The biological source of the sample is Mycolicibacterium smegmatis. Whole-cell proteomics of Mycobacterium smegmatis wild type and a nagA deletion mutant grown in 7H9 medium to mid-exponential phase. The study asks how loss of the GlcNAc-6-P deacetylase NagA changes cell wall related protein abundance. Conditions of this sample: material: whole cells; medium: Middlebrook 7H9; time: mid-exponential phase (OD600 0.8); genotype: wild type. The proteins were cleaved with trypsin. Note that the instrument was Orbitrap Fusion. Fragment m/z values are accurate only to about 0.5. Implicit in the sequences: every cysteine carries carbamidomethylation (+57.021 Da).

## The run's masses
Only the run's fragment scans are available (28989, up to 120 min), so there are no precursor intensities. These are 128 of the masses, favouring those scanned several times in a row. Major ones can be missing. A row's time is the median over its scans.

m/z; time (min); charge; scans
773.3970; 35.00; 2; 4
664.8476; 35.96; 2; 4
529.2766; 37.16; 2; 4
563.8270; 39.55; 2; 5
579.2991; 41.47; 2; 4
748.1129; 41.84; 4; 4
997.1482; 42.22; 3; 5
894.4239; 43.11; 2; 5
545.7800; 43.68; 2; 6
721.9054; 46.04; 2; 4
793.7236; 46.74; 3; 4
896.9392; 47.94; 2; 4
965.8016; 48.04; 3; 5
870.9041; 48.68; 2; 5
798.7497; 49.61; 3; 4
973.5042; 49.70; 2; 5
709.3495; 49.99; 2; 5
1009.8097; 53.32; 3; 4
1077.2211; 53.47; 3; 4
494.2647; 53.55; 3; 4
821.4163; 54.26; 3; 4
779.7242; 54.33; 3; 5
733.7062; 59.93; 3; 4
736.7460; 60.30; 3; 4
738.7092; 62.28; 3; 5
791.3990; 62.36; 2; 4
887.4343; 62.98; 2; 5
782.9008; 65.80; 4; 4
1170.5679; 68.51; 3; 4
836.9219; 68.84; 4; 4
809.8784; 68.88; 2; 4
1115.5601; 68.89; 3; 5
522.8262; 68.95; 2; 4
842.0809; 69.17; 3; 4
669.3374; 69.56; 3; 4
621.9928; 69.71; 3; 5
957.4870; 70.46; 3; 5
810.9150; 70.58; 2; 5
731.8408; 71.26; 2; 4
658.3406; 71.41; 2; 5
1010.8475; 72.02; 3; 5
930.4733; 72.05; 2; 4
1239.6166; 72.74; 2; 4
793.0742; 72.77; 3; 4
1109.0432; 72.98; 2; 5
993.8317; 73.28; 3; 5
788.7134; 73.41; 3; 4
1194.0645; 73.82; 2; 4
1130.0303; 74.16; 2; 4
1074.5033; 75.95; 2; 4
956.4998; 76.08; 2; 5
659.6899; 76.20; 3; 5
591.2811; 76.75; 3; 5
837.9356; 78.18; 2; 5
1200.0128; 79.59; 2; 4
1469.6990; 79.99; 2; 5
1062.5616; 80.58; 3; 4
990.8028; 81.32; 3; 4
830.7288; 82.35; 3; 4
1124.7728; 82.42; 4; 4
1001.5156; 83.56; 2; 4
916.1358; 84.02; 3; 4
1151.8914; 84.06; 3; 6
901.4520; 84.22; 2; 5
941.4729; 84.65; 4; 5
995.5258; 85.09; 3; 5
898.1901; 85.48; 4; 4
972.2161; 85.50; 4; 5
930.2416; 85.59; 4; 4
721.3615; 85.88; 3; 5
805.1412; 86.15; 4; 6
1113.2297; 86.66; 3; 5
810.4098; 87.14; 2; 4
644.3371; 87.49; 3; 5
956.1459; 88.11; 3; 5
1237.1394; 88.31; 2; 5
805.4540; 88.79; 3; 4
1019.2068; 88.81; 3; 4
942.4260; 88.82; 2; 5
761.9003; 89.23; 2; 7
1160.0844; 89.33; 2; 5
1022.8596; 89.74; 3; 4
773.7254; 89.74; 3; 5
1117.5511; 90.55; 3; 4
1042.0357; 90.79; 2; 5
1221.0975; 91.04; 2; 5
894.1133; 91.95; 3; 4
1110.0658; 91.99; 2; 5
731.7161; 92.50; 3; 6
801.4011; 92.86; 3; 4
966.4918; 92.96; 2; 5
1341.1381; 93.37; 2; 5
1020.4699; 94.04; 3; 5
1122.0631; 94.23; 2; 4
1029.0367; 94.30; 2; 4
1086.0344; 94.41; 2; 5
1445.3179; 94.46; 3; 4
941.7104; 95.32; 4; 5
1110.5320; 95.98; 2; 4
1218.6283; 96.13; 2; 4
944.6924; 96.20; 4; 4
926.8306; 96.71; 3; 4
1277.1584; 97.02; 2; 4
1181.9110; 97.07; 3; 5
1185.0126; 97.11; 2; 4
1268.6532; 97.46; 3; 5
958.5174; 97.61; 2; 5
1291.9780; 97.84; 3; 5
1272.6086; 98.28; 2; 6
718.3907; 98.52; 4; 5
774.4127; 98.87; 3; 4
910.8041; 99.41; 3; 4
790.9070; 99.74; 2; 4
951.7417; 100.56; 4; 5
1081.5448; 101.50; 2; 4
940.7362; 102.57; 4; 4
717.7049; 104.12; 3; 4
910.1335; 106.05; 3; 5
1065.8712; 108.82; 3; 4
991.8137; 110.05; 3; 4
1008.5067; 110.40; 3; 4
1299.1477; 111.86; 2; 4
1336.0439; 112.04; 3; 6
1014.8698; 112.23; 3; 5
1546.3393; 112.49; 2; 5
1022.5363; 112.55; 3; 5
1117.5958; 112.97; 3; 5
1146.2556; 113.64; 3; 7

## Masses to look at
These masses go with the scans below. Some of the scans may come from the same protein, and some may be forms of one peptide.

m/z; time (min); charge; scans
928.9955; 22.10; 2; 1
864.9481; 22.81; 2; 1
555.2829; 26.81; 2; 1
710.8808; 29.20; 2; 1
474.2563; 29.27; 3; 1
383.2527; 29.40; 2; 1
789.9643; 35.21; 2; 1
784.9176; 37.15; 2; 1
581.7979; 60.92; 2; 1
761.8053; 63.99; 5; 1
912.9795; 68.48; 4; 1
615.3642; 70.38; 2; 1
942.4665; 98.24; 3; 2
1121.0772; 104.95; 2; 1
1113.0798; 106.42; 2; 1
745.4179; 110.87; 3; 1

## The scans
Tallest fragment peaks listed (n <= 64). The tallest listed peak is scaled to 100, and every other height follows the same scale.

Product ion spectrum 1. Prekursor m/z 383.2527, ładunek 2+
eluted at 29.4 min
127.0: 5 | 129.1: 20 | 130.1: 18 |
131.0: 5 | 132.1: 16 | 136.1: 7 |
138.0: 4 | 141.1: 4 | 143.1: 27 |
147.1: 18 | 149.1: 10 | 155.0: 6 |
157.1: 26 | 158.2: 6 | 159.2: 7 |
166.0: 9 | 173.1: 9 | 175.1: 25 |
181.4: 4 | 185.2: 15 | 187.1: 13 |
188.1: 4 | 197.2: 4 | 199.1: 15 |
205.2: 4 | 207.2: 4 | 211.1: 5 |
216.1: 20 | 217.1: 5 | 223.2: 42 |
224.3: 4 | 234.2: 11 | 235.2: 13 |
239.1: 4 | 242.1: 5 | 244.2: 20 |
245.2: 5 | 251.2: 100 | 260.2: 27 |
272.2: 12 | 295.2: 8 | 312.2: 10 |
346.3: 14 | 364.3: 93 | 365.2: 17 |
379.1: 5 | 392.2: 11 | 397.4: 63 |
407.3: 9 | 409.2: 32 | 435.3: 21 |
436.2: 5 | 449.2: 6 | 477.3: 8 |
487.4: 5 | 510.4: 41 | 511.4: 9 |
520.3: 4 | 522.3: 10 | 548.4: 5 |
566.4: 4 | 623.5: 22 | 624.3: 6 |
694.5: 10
Possible identities:
1) AALLHLK, probability 99%
From: Propanediol utilization: dehydratase, medium subunit (MSMEG_1548, A0QSP2)
Annotation:
397.4: y3+
510.4: y4+
143.1: b2+
260.2: y2+
623.5: y5+
129.1: y1-H2O+
147.1: y1+
694.5: y6+
511.4: y4+ isotope

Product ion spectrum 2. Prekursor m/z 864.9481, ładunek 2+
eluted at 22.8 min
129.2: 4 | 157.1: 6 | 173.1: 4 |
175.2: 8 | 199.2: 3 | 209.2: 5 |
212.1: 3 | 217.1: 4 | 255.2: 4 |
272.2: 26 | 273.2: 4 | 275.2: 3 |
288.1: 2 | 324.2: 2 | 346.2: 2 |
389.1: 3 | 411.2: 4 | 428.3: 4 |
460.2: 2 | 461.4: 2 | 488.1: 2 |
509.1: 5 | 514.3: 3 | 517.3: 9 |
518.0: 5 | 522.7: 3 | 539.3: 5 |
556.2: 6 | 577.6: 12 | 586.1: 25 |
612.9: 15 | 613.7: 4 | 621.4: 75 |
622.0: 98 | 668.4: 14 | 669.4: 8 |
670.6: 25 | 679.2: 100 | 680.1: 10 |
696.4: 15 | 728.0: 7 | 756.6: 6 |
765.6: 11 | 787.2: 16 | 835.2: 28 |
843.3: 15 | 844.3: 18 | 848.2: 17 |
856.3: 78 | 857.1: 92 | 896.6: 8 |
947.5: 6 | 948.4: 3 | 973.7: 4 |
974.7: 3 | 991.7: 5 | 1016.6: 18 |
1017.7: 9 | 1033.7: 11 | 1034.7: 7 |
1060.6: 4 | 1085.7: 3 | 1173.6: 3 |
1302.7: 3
Possible identities:
1) VTGDDAHHNLLQRPR, probability 99%
From: Cytochrome bc1 complex cytochrome b subunit (MSMEG_4263, A0R052)
Annotation:
679.2: y11++
856.3: precursor-H2O++
621.4: y10++
272.2: y2+
586.1: y9++
1016.6: y8-NH3+
696.4: b7+
668.4: a7+
1033.7: y8+
1017.7: y8-NH3+ isotope
517.3: y8++
896.6: y7+
175.2: y1+
1034.7: y8+ isotope
947.5: b9+
157.1: y1-H2O+
539.3: y4-NH3+
411.2: y3-NH3+
1060.6: b10+
428.3: y3+
173.1: a2+
255.2: y2-NH3+
948.4: b9+ isotope
1173.6: b11+
488.1: b5+
460.2: a5+

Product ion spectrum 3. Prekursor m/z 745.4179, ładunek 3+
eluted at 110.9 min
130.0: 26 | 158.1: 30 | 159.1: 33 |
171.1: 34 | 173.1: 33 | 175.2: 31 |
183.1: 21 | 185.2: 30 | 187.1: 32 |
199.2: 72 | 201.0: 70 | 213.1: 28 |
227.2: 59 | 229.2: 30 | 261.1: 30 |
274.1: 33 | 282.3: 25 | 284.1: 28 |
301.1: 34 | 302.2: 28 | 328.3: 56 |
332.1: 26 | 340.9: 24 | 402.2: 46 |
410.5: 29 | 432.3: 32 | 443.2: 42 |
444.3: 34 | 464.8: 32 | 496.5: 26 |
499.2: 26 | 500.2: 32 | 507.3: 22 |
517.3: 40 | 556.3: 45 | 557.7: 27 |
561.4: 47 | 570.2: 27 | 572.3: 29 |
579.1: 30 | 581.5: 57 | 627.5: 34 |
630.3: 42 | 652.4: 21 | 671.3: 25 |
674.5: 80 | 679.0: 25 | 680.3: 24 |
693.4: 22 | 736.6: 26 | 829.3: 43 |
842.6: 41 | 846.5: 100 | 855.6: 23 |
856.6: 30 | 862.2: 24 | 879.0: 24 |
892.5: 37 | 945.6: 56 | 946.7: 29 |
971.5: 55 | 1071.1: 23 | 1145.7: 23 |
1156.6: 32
Possible identities:
1) ALPVIAEAVGDQVEVLLDGGIR, probability 90%
From: Pre-mycofactocin synthase (mftD, A0QSB9)
Annotation:
846.5: b9-H2O+
945.6: b19++
971.5: y9+
402.2: y4+
630.3: y6+
842.6: y8+
517.3: y5+
175.2: y1+
185.2: b2+
499.2: y5-H2O+
282.3: b3+
862.2: y17-H2O++

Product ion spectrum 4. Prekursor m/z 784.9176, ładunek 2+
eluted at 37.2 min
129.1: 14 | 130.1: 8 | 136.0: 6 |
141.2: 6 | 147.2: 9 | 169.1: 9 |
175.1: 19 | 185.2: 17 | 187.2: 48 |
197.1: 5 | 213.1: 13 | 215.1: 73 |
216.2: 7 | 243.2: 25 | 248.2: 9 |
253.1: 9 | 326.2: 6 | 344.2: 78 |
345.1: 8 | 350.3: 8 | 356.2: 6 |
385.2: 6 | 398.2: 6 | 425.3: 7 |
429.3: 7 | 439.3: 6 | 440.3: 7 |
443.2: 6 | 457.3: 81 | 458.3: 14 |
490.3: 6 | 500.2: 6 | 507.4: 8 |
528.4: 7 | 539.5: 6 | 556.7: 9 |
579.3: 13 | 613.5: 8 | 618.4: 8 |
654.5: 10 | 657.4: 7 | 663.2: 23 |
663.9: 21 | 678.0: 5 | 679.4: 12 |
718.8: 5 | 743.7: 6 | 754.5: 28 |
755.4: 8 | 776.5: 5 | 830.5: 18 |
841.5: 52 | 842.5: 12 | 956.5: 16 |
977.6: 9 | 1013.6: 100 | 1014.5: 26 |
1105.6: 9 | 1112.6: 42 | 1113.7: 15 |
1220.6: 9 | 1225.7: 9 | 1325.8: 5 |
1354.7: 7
Possible identities:
1) TLELVGDSPAEPGKR, probability 99%
From: Propanediol utilization: dehydratase, medium subunit (MSMEG_1548, A0QSP2)
Annotation:
1013.6: y10+
457.3: y4+ or b4+
344.2: b3+
215.1: b2+
841.5: y8+
187.2: a2+
1112.6: y11+
754.5: y7+
1014.5: y10+ isotope
175.1: y1+
956.5: y9+
1113.7: y11+ isotope
842.5: y8+ isotope
1225.7: y12+
507.4: y10++
613.5: b6+
755.4: y7+ isotope
657.4: y6+
528.4: a5+
1354.7: y13+
429.3: a4+
326.2: b3-H2O+
678.0: y13++
197.1: b2-H2O+

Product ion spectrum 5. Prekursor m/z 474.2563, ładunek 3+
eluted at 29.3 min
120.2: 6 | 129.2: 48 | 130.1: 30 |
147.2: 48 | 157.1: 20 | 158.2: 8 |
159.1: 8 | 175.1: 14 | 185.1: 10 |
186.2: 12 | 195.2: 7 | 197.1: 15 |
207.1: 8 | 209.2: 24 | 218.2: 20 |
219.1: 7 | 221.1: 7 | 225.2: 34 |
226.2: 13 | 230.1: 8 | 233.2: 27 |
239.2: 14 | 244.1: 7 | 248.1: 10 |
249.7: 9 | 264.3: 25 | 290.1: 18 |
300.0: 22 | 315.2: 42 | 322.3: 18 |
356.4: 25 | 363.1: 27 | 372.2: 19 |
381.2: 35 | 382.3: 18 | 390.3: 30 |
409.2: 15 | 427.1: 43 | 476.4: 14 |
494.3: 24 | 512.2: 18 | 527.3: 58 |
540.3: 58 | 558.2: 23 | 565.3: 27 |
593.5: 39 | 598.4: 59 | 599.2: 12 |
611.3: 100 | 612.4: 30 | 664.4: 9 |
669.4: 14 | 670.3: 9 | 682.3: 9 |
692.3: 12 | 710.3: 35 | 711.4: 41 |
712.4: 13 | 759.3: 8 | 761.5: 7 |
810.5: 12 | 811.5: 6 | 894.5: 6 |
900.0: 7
Possible identities:
1) HSSDLAVLAHTAAK, probability 99%
From: Propanediol utilization: dehydratase, medium subunit (MSMEG_1548, A0QSP2)
Annotation:
611.3: b6+
598.4: y6+
527.3: y5+
540.3: b5+
129.2: y1-H2O+
147.2: y1+
427.1: b4+
711.4: y7+
593.5: b12-H2O++
710.3: b7+
225.2: b2+
390.3: y4+
612.4: b6+ isotope
264.3: y5++
356.4: y7++
218.2: y2+
512.2: a5+
409.2: b4-H2O+
197.1: a2+
712.4: y7+ isotope
692.3: b7-H2O+
810.5: y8+
599.2: y6+ isotope
207.1: b2-H2O+
894.5: b9+
811.5: y8+ isotope

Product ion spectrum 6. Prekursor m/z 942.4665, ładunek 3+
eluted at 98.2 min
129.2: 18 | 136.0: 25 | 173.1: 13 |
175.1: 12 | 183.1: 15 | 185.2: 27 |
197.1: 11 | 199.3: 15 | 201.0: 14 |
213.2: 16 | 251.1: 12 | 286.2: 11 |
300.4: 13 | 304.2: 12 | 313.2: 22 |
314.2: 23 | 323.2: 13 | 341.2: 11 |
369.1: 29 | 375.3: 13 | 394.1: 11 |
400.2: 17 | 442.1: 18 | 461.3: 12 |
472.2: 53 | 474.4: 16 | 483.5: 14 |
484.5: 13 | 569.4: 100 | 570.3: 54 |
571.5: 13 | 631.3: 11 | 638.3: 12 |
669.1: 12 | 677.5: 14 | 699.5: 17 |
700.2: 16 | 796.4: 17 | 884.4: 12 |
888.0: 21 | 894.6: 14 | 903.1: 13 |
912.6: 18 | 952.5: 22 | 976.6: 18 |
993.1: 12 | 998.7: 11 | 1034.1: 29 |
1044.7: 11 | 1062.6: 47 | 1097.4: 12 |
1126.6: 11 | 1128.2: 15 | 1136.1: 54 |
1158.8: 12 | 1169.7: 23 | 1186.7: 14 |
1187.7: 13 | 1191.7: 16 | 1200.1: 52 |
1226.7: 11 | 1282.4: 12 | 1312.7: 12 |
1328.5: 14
Possible identities: unknown

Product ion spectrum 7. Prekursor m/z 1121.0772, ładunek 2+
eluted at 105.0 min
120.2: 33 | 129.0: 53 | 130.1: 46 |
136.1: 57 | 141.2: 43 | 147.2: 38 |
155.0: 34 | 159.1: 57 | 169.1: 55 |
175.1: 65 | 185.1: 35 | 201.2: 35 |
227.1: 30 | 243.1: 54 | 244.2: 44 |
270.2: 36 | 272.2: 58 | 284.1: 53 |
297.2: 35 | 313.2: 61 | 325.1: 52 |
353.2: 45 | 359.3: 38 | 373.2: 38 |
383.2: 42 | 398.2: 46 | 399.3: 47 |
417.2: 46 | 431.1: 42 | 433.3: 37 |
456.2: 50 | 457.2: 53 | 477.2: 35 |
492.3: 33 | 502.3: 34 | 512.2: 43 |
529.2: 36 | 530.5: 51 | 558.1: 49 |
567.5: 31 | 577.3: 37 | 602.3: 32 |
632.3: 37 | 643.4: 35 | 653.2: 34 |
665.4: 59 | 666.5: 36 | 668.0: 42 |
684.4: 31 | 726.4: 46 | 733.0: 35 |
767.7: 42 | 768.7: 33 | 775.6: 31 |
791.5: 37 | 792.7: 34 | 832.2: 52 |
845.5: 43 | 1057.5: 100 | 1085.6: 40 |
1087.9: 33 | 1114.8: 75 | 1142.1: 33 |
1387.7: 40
Possible identities:
1) LSSLELFPQSPLM(ox)TLETYR, probability 90%
From: Propanediol utilization: dehydratase, medium subunit (MSMEG_1548, A0QSP2)
Annotation:
175.1: y1+
136.1: immonium Y
530.5: b5+
726.4: y12++
512.2: b5-H2O+
383.2: b4-H2O+
270.2: b3-H2O+
201.2: b2+
643.4: b6+
120.2: immonium F

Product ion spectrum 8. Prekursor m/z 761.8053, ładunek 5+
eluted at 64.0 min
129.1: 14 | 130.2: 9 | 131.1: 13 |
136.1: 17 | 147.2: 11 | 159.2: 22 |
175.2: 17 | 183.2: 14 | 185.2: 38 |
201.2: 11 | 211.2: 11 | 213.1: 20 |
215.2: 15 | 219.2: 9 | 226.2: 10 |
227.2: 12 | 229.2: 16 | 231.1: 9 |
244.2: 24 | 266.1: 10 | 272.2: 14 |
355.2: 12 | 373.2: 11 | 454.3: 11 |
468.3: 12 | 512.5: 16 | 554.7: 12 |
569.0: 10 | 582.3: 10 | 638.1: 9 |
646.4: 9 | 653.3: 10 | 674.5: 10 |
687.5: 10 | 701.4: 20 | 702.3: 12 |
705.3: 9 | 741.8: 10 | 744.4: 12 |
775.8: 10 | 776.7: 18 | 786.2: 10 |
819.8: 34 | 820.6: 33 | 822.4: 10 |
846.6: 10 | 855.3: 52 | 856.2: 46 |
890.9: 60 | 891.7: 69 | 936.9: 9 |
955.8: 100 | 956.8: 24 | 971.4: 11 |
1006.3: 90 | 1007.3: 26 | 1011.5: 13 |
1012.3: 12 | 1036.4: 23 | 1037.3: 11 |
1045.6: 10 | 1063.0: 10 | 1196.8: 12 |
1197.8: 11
Possible identities:
1) RLPHGAYVELHQPLGPVDEHGHPIPLEYAGAPLPK, probability 90%
From: Cytochrome bc1 complex cytochrome b subunit (MSMEG_4263, A0R052)
Annotation:
890.9: y25+++
244.2: y2+
701.4: b12++
136.1: immonium Y
512.5: b9++
129.1: a1+ or y1-H2O+
227.2: y2-NH3+
971.4: y27+++ or y18++
147.2: y1+
454.3: y4+
846.6: b23+++
226.2: y2-H2O+
569.0: b10++
653.3: y7+
582.3: y6+

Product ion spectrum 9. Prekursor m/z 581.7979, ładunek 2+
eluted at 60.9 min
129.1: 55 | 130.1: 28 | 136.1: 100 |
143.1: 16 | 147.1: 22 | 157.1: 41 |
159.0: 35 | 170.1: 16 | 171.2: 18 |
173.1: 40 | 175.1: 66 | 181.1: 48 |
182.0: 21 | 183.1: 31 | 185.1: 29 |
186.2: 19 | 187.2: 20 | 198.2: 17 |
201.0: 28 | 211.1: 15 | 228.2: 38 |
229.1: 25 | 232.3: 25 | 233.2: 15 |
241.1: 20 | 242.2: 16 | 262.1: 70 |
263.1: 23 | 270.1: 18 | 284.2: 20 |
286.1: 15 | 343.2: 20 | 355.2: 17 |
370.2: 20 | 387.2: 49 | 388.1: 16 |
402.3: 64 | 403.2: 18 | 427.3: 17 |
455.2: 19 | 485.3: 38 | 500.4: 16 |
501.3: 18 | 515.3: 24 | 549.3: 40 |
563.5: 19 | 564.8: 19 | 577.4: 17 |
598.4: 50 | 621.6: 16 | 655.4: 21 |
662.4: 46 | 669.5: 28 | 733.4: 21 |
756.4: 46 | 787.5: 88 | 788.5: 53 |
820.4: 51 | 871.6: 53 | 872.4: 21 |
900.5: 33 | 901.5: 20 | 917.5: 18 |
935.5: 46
Possible identities:
1) GGIDSALM(ox)GLGR, probability 99%
From: Pre-mycofactocin synthase (mftD, A0QSB9)
Annotation:
175.1: y1+
402.3: y4+
820.4: y8+
662.4: y6+
935.5: y9+
157.1: y1-H2O+
549.3: y5+
228.2: b3+
232.3: y2+
733.4: y7+
343.2: b4+
917.5: y9-H2O+
403.2: y4+ isotope
501.3: b6+

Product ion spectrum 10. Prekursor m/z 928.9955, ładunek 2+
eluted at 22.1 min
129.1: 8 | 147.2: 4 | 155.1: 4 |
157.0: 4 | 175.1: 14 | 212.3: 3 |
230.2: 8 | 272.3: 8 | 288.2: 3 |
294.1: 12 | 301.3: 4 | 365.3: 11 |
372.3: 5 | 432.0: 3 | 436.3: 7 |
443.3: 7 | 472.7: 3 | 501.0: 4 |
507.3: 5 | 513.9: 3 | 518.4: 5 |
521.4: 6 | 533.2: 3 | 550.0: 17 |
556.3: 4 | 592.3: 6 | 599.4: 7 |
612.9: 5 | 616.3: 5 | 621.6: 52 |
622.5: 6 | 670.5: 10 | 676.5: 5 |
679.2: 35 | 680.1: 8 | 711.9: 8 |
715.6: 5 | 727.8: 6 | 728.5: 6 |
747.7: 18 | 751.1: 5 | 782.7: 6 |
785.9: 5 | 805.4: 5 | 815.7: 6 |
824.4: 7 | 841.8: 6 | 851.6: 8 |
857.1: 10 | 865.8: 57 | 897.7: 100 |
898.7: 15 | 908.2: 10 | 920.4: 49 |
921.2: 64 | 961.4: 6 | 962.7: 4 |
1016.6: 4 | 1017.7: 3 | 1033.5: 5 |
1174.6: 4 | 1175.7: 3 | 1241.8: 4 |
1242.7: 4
Compared with scan 2, this peptide measures about 128.09 Da heavier. Recurring here: scan 2's y1+, y2+, y8+, y10++ and y11++. Moved by the same mass: scan 2's b5+ to 616.3 (b6+ here), b7+ to 824.4 (b8+ here), y3+ to 556.3 (y4+ here).
Possible identities:
1) KVTGDDAHHNLLQRPR, probability 99%
From: Cytochrome bc1 complex cytochrome b subunit (MSMEG_4263, A0R052)
Annotation:
621.6: y10++
920.4: precursor-H2O++
679.2: y11++
175.1: y1+
272.3: y2+
824.4: b8+
599.4: b6-NH3+
961.4: b9+
1033.5: y8+
616.3: b6+
1016.6: y8-NH3+
1241.8: y10+
1242.7: y10+ isotope
301.3: a3+
556.3: y4+
1017.7: y8-NH3+ isotope

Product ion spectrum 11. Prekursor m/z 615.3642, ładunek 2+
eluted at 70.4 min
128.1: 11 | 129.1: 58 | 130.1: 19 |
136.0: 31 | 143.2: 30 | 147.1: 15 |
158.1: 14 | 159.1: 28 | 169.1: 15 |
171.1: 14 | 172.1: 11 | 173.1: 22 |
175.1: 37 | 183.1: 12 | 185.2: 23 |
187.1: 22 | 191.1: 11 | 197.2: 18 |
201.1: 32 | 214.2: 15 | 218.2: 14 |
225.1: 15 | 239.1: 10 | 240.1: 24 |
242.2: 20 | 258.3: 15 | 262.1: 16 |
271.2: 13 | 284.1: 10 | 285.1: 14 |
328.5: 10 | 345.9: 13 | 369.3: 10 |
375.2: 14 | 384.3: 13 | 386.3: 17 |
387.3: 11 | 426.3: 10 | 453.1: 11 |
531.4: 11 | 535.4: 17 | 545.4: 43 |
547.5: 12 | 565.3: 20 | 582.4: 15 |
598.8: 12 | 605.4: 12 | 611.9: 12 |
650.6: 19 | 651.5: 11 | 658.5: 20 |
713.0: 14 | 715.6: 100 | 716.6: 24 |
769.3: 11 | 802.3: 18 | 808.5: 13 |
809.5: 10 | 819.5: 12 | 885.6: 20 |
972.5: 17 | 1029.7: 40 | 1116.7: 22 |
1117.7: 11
Possible identities:
1) LSGSGIGIGILSR, probability 99%
From: Propanediol utilization: dehydratase, medium subunit (MSMEG_1548, A0QSP2)
Annotation:
715.6: y7+
545.4: y5+
1029.7: y11+
175.1: y1+
201.1: b2+
716.6: y7+ isotope
240.1: b3-H2O+
173.1: a2+
1116.7: y12+
658.5: y6+
885.6: y9+
972.5: y10+
262.1: y2+
258.3: b3+
375.2: y3+
384.3: b5-H2O+
183.1: b2-H2O+
1117.7: y12+ isotope

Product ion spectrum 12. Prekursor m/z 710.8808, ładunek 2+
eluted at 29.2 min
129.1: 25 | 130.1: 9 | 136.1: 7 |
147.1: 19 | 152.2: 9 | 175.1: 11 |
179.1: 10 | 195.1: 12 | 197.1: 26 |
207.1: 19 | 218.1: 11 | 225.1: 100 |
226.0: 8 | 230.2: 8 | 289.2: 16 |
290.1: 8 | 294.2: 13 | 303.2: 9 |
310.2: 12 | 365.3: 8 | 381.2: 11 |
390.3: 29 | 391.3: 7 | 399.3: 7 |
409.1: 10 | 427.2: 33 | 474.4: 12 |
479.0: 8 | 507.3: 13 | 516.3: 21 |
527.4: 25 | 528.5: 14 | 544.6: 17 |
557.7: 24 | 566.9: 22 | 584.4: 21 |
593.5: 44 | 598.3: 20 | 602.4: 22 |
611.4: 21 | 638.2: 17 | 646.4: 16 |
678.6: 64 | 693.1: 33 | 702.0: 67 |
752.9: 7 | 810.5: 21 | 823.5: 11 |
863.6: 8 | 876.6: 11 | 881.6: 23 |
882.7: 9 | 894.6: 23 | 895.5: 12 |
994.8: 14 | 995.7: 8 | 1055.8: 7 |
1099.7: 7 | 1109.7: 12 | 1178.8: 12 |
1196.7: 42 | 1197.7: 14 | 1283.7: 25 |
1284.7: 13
The same neutral mass as scan 5, at another charge and at about the same time. Recurring here: scan 5's b6+, b9+, y1+, y2+, y4+, y5+, y6+ and y8+.
Possible identities:
1) HSSDLAVLAHTAAK, probability 99%
From: Propanediol utilization: dehydratase, medium subunit (MSMEG_1548, A0QSP2)
Annotation:
225.1: b2+
702.0: precursor-H2O++
593.5: b12-H2O++ or b6-H2O+
1196.7: y12+
427.2: b4+
390.3: y4+
197.1: a2+
129.1: y1-H2O+
527.4: y5+
1283.7: y13+
894.6: b9+
881.6: y9+
602.4: b12++
566.9: b11++
810.5: y8+
516.3: b10++
611.4: b6+
598.3: y6+
207.1: b2-H2O+
147.1: y1+
289.2: y3+
1197.7: y12+ isotope
994.8: y10+
294.2: b3-H2O+
1284.7: y13+ isotope
1109.7: y11+
895.5: b9+ isotope
823.5: b8+
218.1: y2+
876.6: b9-H2O+
409.1: b4-H2O+
882.7: y9+ isotope
995.7: y10+ isotope
863.6: y9-H2O+
399.3: a4+
391.3: y4+ isotope

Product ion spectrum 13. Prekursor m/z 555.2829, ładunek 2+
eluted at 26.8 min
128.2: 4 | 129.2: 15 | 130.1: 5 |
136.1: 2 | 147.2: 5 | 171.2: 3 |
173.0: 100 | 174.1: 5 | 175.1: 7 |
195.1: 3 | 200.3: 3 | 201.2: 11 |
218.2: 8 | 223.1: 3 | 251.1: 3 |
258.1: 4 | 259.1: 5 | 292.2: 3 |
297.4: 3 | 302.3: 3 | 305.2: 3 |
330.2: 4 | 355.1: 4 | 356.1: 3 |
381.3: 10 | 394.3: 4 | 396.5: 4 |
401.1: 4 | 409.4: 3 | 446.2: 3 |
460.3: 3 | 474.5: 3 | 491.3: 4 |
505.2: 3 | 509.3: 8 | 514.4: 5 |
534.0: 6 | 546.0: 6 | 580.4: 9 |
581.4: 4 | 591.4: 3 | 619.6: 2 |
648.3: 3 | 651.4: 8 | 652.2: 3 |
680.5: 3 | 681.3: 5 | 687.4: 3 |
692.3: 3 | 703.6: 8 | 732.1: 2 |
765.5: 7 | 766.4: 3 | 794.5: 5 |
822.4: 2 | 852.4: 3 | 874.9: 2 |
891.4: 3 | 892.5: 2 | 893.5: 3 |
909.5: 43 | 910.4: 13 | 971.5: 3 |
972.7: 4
Possible identities:
1) SIGSNAAQYAK, probability 99%
From: Propanediol utilization: dehydratase, medium subunit (MSMEG_1548, A0QSP2)
Annotation:
173.0: a2+
909.5: y9+
129.2: y1-H2O+
910.4: y9+ isotope
201.2: b2+
381.3: y3+
580.4: y5+
509.3: y4+
218.2: y2+
651.4: y6+
765.5: y7+
147.2: y1+
258.1: b3+
581.4: y5+ isotope
491.3: y4-H2O+
891.4: y9-H2O+
652.2: y6+ isotope
766.4: y7+ isotope
852.4: y8+
136.1: immonium Y

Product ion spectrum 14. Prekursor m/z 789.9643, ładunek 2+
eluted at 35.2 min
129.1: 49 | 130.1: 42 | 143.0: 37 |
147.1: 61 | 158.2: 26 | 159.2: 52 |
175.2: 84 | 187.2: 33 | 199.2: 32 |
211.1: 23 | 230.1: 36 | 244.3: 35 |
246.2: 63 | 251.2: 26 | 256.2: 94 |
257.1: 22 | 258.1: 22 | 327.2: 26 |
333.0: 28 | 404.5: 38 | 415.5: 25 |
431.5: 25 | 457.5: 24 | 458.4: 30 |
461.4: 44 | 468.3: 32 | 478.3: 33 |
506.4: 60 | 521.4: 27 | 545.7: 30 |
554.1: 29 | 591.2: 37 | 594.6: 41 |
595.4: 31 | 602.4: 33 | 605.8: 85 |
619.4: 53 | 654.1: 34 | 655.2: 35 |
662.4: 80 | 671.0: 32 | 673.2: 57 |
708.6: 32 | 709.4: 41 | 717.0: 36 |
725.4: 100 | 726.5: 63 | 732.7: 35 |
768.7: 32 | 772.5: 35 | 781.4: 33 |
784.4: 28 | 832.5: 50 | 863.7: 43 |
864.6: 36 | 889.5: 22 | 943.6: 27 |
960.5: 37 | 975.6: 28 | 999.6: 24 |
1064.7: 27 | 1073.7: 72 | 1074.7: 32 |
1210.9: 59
Compared with scan 1, the neutral mass is about 813.42 Da heavier. Shared peaks include scan 1's b2+ and y1+. Shifted by that mass: scan 1's y2+ to 1073.7 (y9+ here), y3+ to 1210.9 (y10+ here).
Possible identities:
1) AALLHLKETEQVVK, probability 99%
From: Propanediol utilization: dehydratase, medium subunit (MSMEG_1548, A0QSP2)
Annotation:
256.2: b3+
605.8: y10++
662.4: y11++
1073.7: y9+
246.2: y2+
147.1: y1+
506.4: b5+
1210.9: y10+
619.4: b6+
832.5: y7+
129.1: y1-H2O+
143.0: b2+
960.5: y8+
781.4: precursor-H2O++
602.4: y5+
1074.7: y9+ isotope
554.1: b10++
943.6: y8-NH3+
327.2: y3-H2O+

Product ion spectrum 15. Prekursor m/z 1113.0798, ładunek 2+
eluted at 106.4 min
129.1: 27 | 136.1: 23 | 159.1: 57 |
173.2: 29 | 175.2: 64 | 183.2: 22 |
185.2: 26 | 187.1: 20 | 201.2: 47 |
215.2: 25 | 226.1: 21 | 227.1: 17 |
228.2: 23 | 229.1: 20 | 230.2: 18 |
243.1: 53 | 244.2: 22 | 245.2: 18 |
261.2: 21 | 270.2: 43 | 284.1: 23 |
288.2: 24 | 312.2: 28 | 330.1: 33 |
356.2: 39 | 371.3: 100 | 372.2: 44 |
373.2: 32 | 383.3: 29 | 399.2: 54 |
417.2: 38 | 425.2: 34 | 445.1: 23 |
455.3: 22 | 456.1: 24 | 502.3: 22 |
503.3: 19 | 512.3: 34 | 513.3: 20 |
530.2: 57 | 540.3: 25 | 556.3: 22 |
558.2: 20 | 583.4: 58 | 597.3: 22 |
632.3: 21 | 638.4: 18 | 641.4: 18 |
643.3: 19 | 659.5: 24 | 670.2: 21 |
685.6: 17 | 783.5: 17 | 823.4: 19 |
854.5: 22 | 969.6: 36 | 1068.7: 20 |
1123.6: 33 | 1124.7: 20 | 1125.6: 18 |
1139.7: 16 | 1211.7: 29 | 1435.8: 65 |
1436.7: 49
Against scan 7, the neutral mass is about 15.99 Da lighter. Recurring here: scan 7's b2+, b5+, b6+ and y1+.
Possible identities:
1) LSSLELFPQSPLMTLETYR, probability 90%
From: Propanediol utilization: dehydratase, medium subunit (MSMEG_1548, A0QSP2)
Annotation:
1435.8: y12+
175.2: y1+
530.2: b5+
1436.7: y12+ isotope
201.2: b2+
270.2: b3-H2O+
969.6: y16++
512.3: b5-H2O+
1123.6: y9+
383.3: b4-H2O+
173.2: a2+
288.2: b3+
136.1: immonium Y
183.2: b2-H2O+
502.3: a5+
1124.7: y9+ isotope
643.3: b6+

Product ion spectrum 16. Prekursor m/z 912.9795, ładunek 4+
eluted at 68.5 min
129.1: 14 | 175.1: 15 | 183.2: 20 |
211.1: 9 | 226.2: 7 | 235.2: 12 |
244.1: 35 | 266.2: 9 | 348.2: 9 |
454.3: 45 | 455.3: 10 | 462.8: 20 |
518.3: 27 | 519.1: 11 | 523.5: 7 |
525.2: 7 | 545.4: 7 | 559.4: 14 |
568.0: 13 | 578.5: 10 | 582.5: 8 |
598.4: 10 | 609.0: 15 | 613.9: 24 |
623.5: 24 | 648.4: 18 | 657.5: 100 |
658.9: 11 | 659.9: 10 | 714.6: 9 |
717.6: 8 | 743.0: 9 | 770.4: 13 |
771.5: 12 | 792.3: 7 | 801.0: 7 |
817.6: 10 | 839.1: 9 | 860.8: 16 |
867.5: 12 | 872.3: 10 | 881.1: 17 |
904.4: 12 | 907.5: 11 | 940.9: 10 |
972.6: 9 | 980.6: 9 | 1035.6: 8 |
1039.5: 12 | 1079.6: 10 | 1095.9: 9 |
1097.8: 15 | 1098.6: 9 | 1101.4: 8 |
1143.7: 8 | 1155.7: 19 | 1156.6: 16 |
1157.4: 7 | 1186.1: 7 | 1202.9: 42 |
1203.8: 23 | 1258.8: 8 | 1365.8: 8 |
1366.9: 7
Relative to scan 8, this peptide measures about 156.10 Da lighter. Recurring here: scan 8's y2+, y4+ and y6+. Shifted by that mass, divided by the ion's charge: that scan's b12++ to 623.5 (b11++ here).
Possible identities:
1) LPHGAYVELHQPLGPVDEHGHPIPLEYAGAPLPK, probability 90%
From: Cytochrome bc1 complex cytochrome b subunit (MSMEG_4263, A0R052)
Annotation:
454.3: y4+
1202.9: y23++
244.1: y2+
623.5: b11++
183.2: a2+
1155.7: y11+
1156.6: y11+ isotope
609.0: b17+++
1097.8: y21++
129.1: y1-H2O+
559.4: b10++
867.5: b8+
455.3: y4+ isotope
578.5: y11++
211.1: b2+
980.6: b9+
348.2: b3+
582.5: y6+
1101.4: y31+++
1365.8: y13+
1366.9: y13+ isotope
525.2: y5+
226.2: y2-H2O+

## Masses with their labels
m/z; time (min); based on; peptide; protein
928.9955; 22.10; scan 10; KVTGDDAHHNLLQRPR; Cytochrome bc1 complex cytochrome b subunit (A0R052)
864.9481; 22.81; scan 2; VTGDDAHHNLLQRPR; Cytochrome bc1 complex cytochrome b subunit (A0R052)
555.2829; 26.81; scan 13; SIGSNAAQYAK; Propanediol utilization: dehydratase, medium subunit (A0QSP2)
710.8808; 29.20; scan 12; HSSDLAVLAHTAAK; Propanediol utilization: dehydratase, medium subunit (A0QSP2)
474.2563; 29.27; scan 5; HSSDLAVLAHTAAK; Propanediol utilization: dehydratase, medium subunit (A0QSP2)
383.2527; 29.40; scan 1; AALLHLK; Propanediol utilization: dehydratase, medium subunit (A0QSP2)
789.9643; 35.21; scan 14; AALLHLKETEQVVK; Propanediol utilization: dehydratase, medium subunit (A0QSP2)
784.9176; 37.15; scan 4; TLELVGDSPAEPGKR; Propanediol utilization: dehydratase, medium subunit (A0QSP2)
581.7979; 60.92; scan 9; GGIDSALM(ox)GLGR; mftD
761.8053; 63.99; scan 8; RLPHGAYVELHQPLGPVDEHGHPIPLEYAGAPLPK; Cytochrome bc1 complex cytochrome b subunit (A0R052)
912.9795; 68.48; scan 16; LPHGAYVELHQPLGPVDEHGHPIPLEYAGAPLPK; Cytochrome bc1 complex cytochrome b subunit (A0R052)
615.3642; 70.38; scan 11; LSGSGIGIGILSR; Propanediol utilization: dehydratase, medium subunit (A0QSP2)
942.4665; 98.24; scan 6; no label; -
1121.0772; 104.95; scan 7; LSSLELFPQSPLM(ox)TLETYR; Propanediol utilization: dehydratase, medium subunit (A0QSP2)
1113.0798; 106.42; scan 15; LSSLELFPQSPLMTLETYR; Propanediol utilization: dehydratase, medium subunit (A0QSP2)
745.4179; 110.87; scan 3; ALPVIAEAVGDQVEVLLDGGIR; mftD

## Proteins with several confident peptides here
- Scans 1, 4, 5, 7, 11, 12, 13, 14 and 15: 7 peptides of Propanediol utilization: dehydratase, medium subunit (MSMEG_1548, A0QSP2). These scans cover residues 13-27, 77-103, 116-145 and 168-181 of its 200 residues.
- Scans 2, 8, 10 and 16: 4 peptides of Cytochrome bc1 complex cytochrome b subunit (MSMEG_4263, A0R052). These scans cover residues 353-368 and 452-486 of its 546 residues.
- Scans 3 and 9: 2 peptides of Pre-mycofactocin synthase (mftD, A0QSB9). These scans cover residues 295-316 and 359-370 of its 399 residues.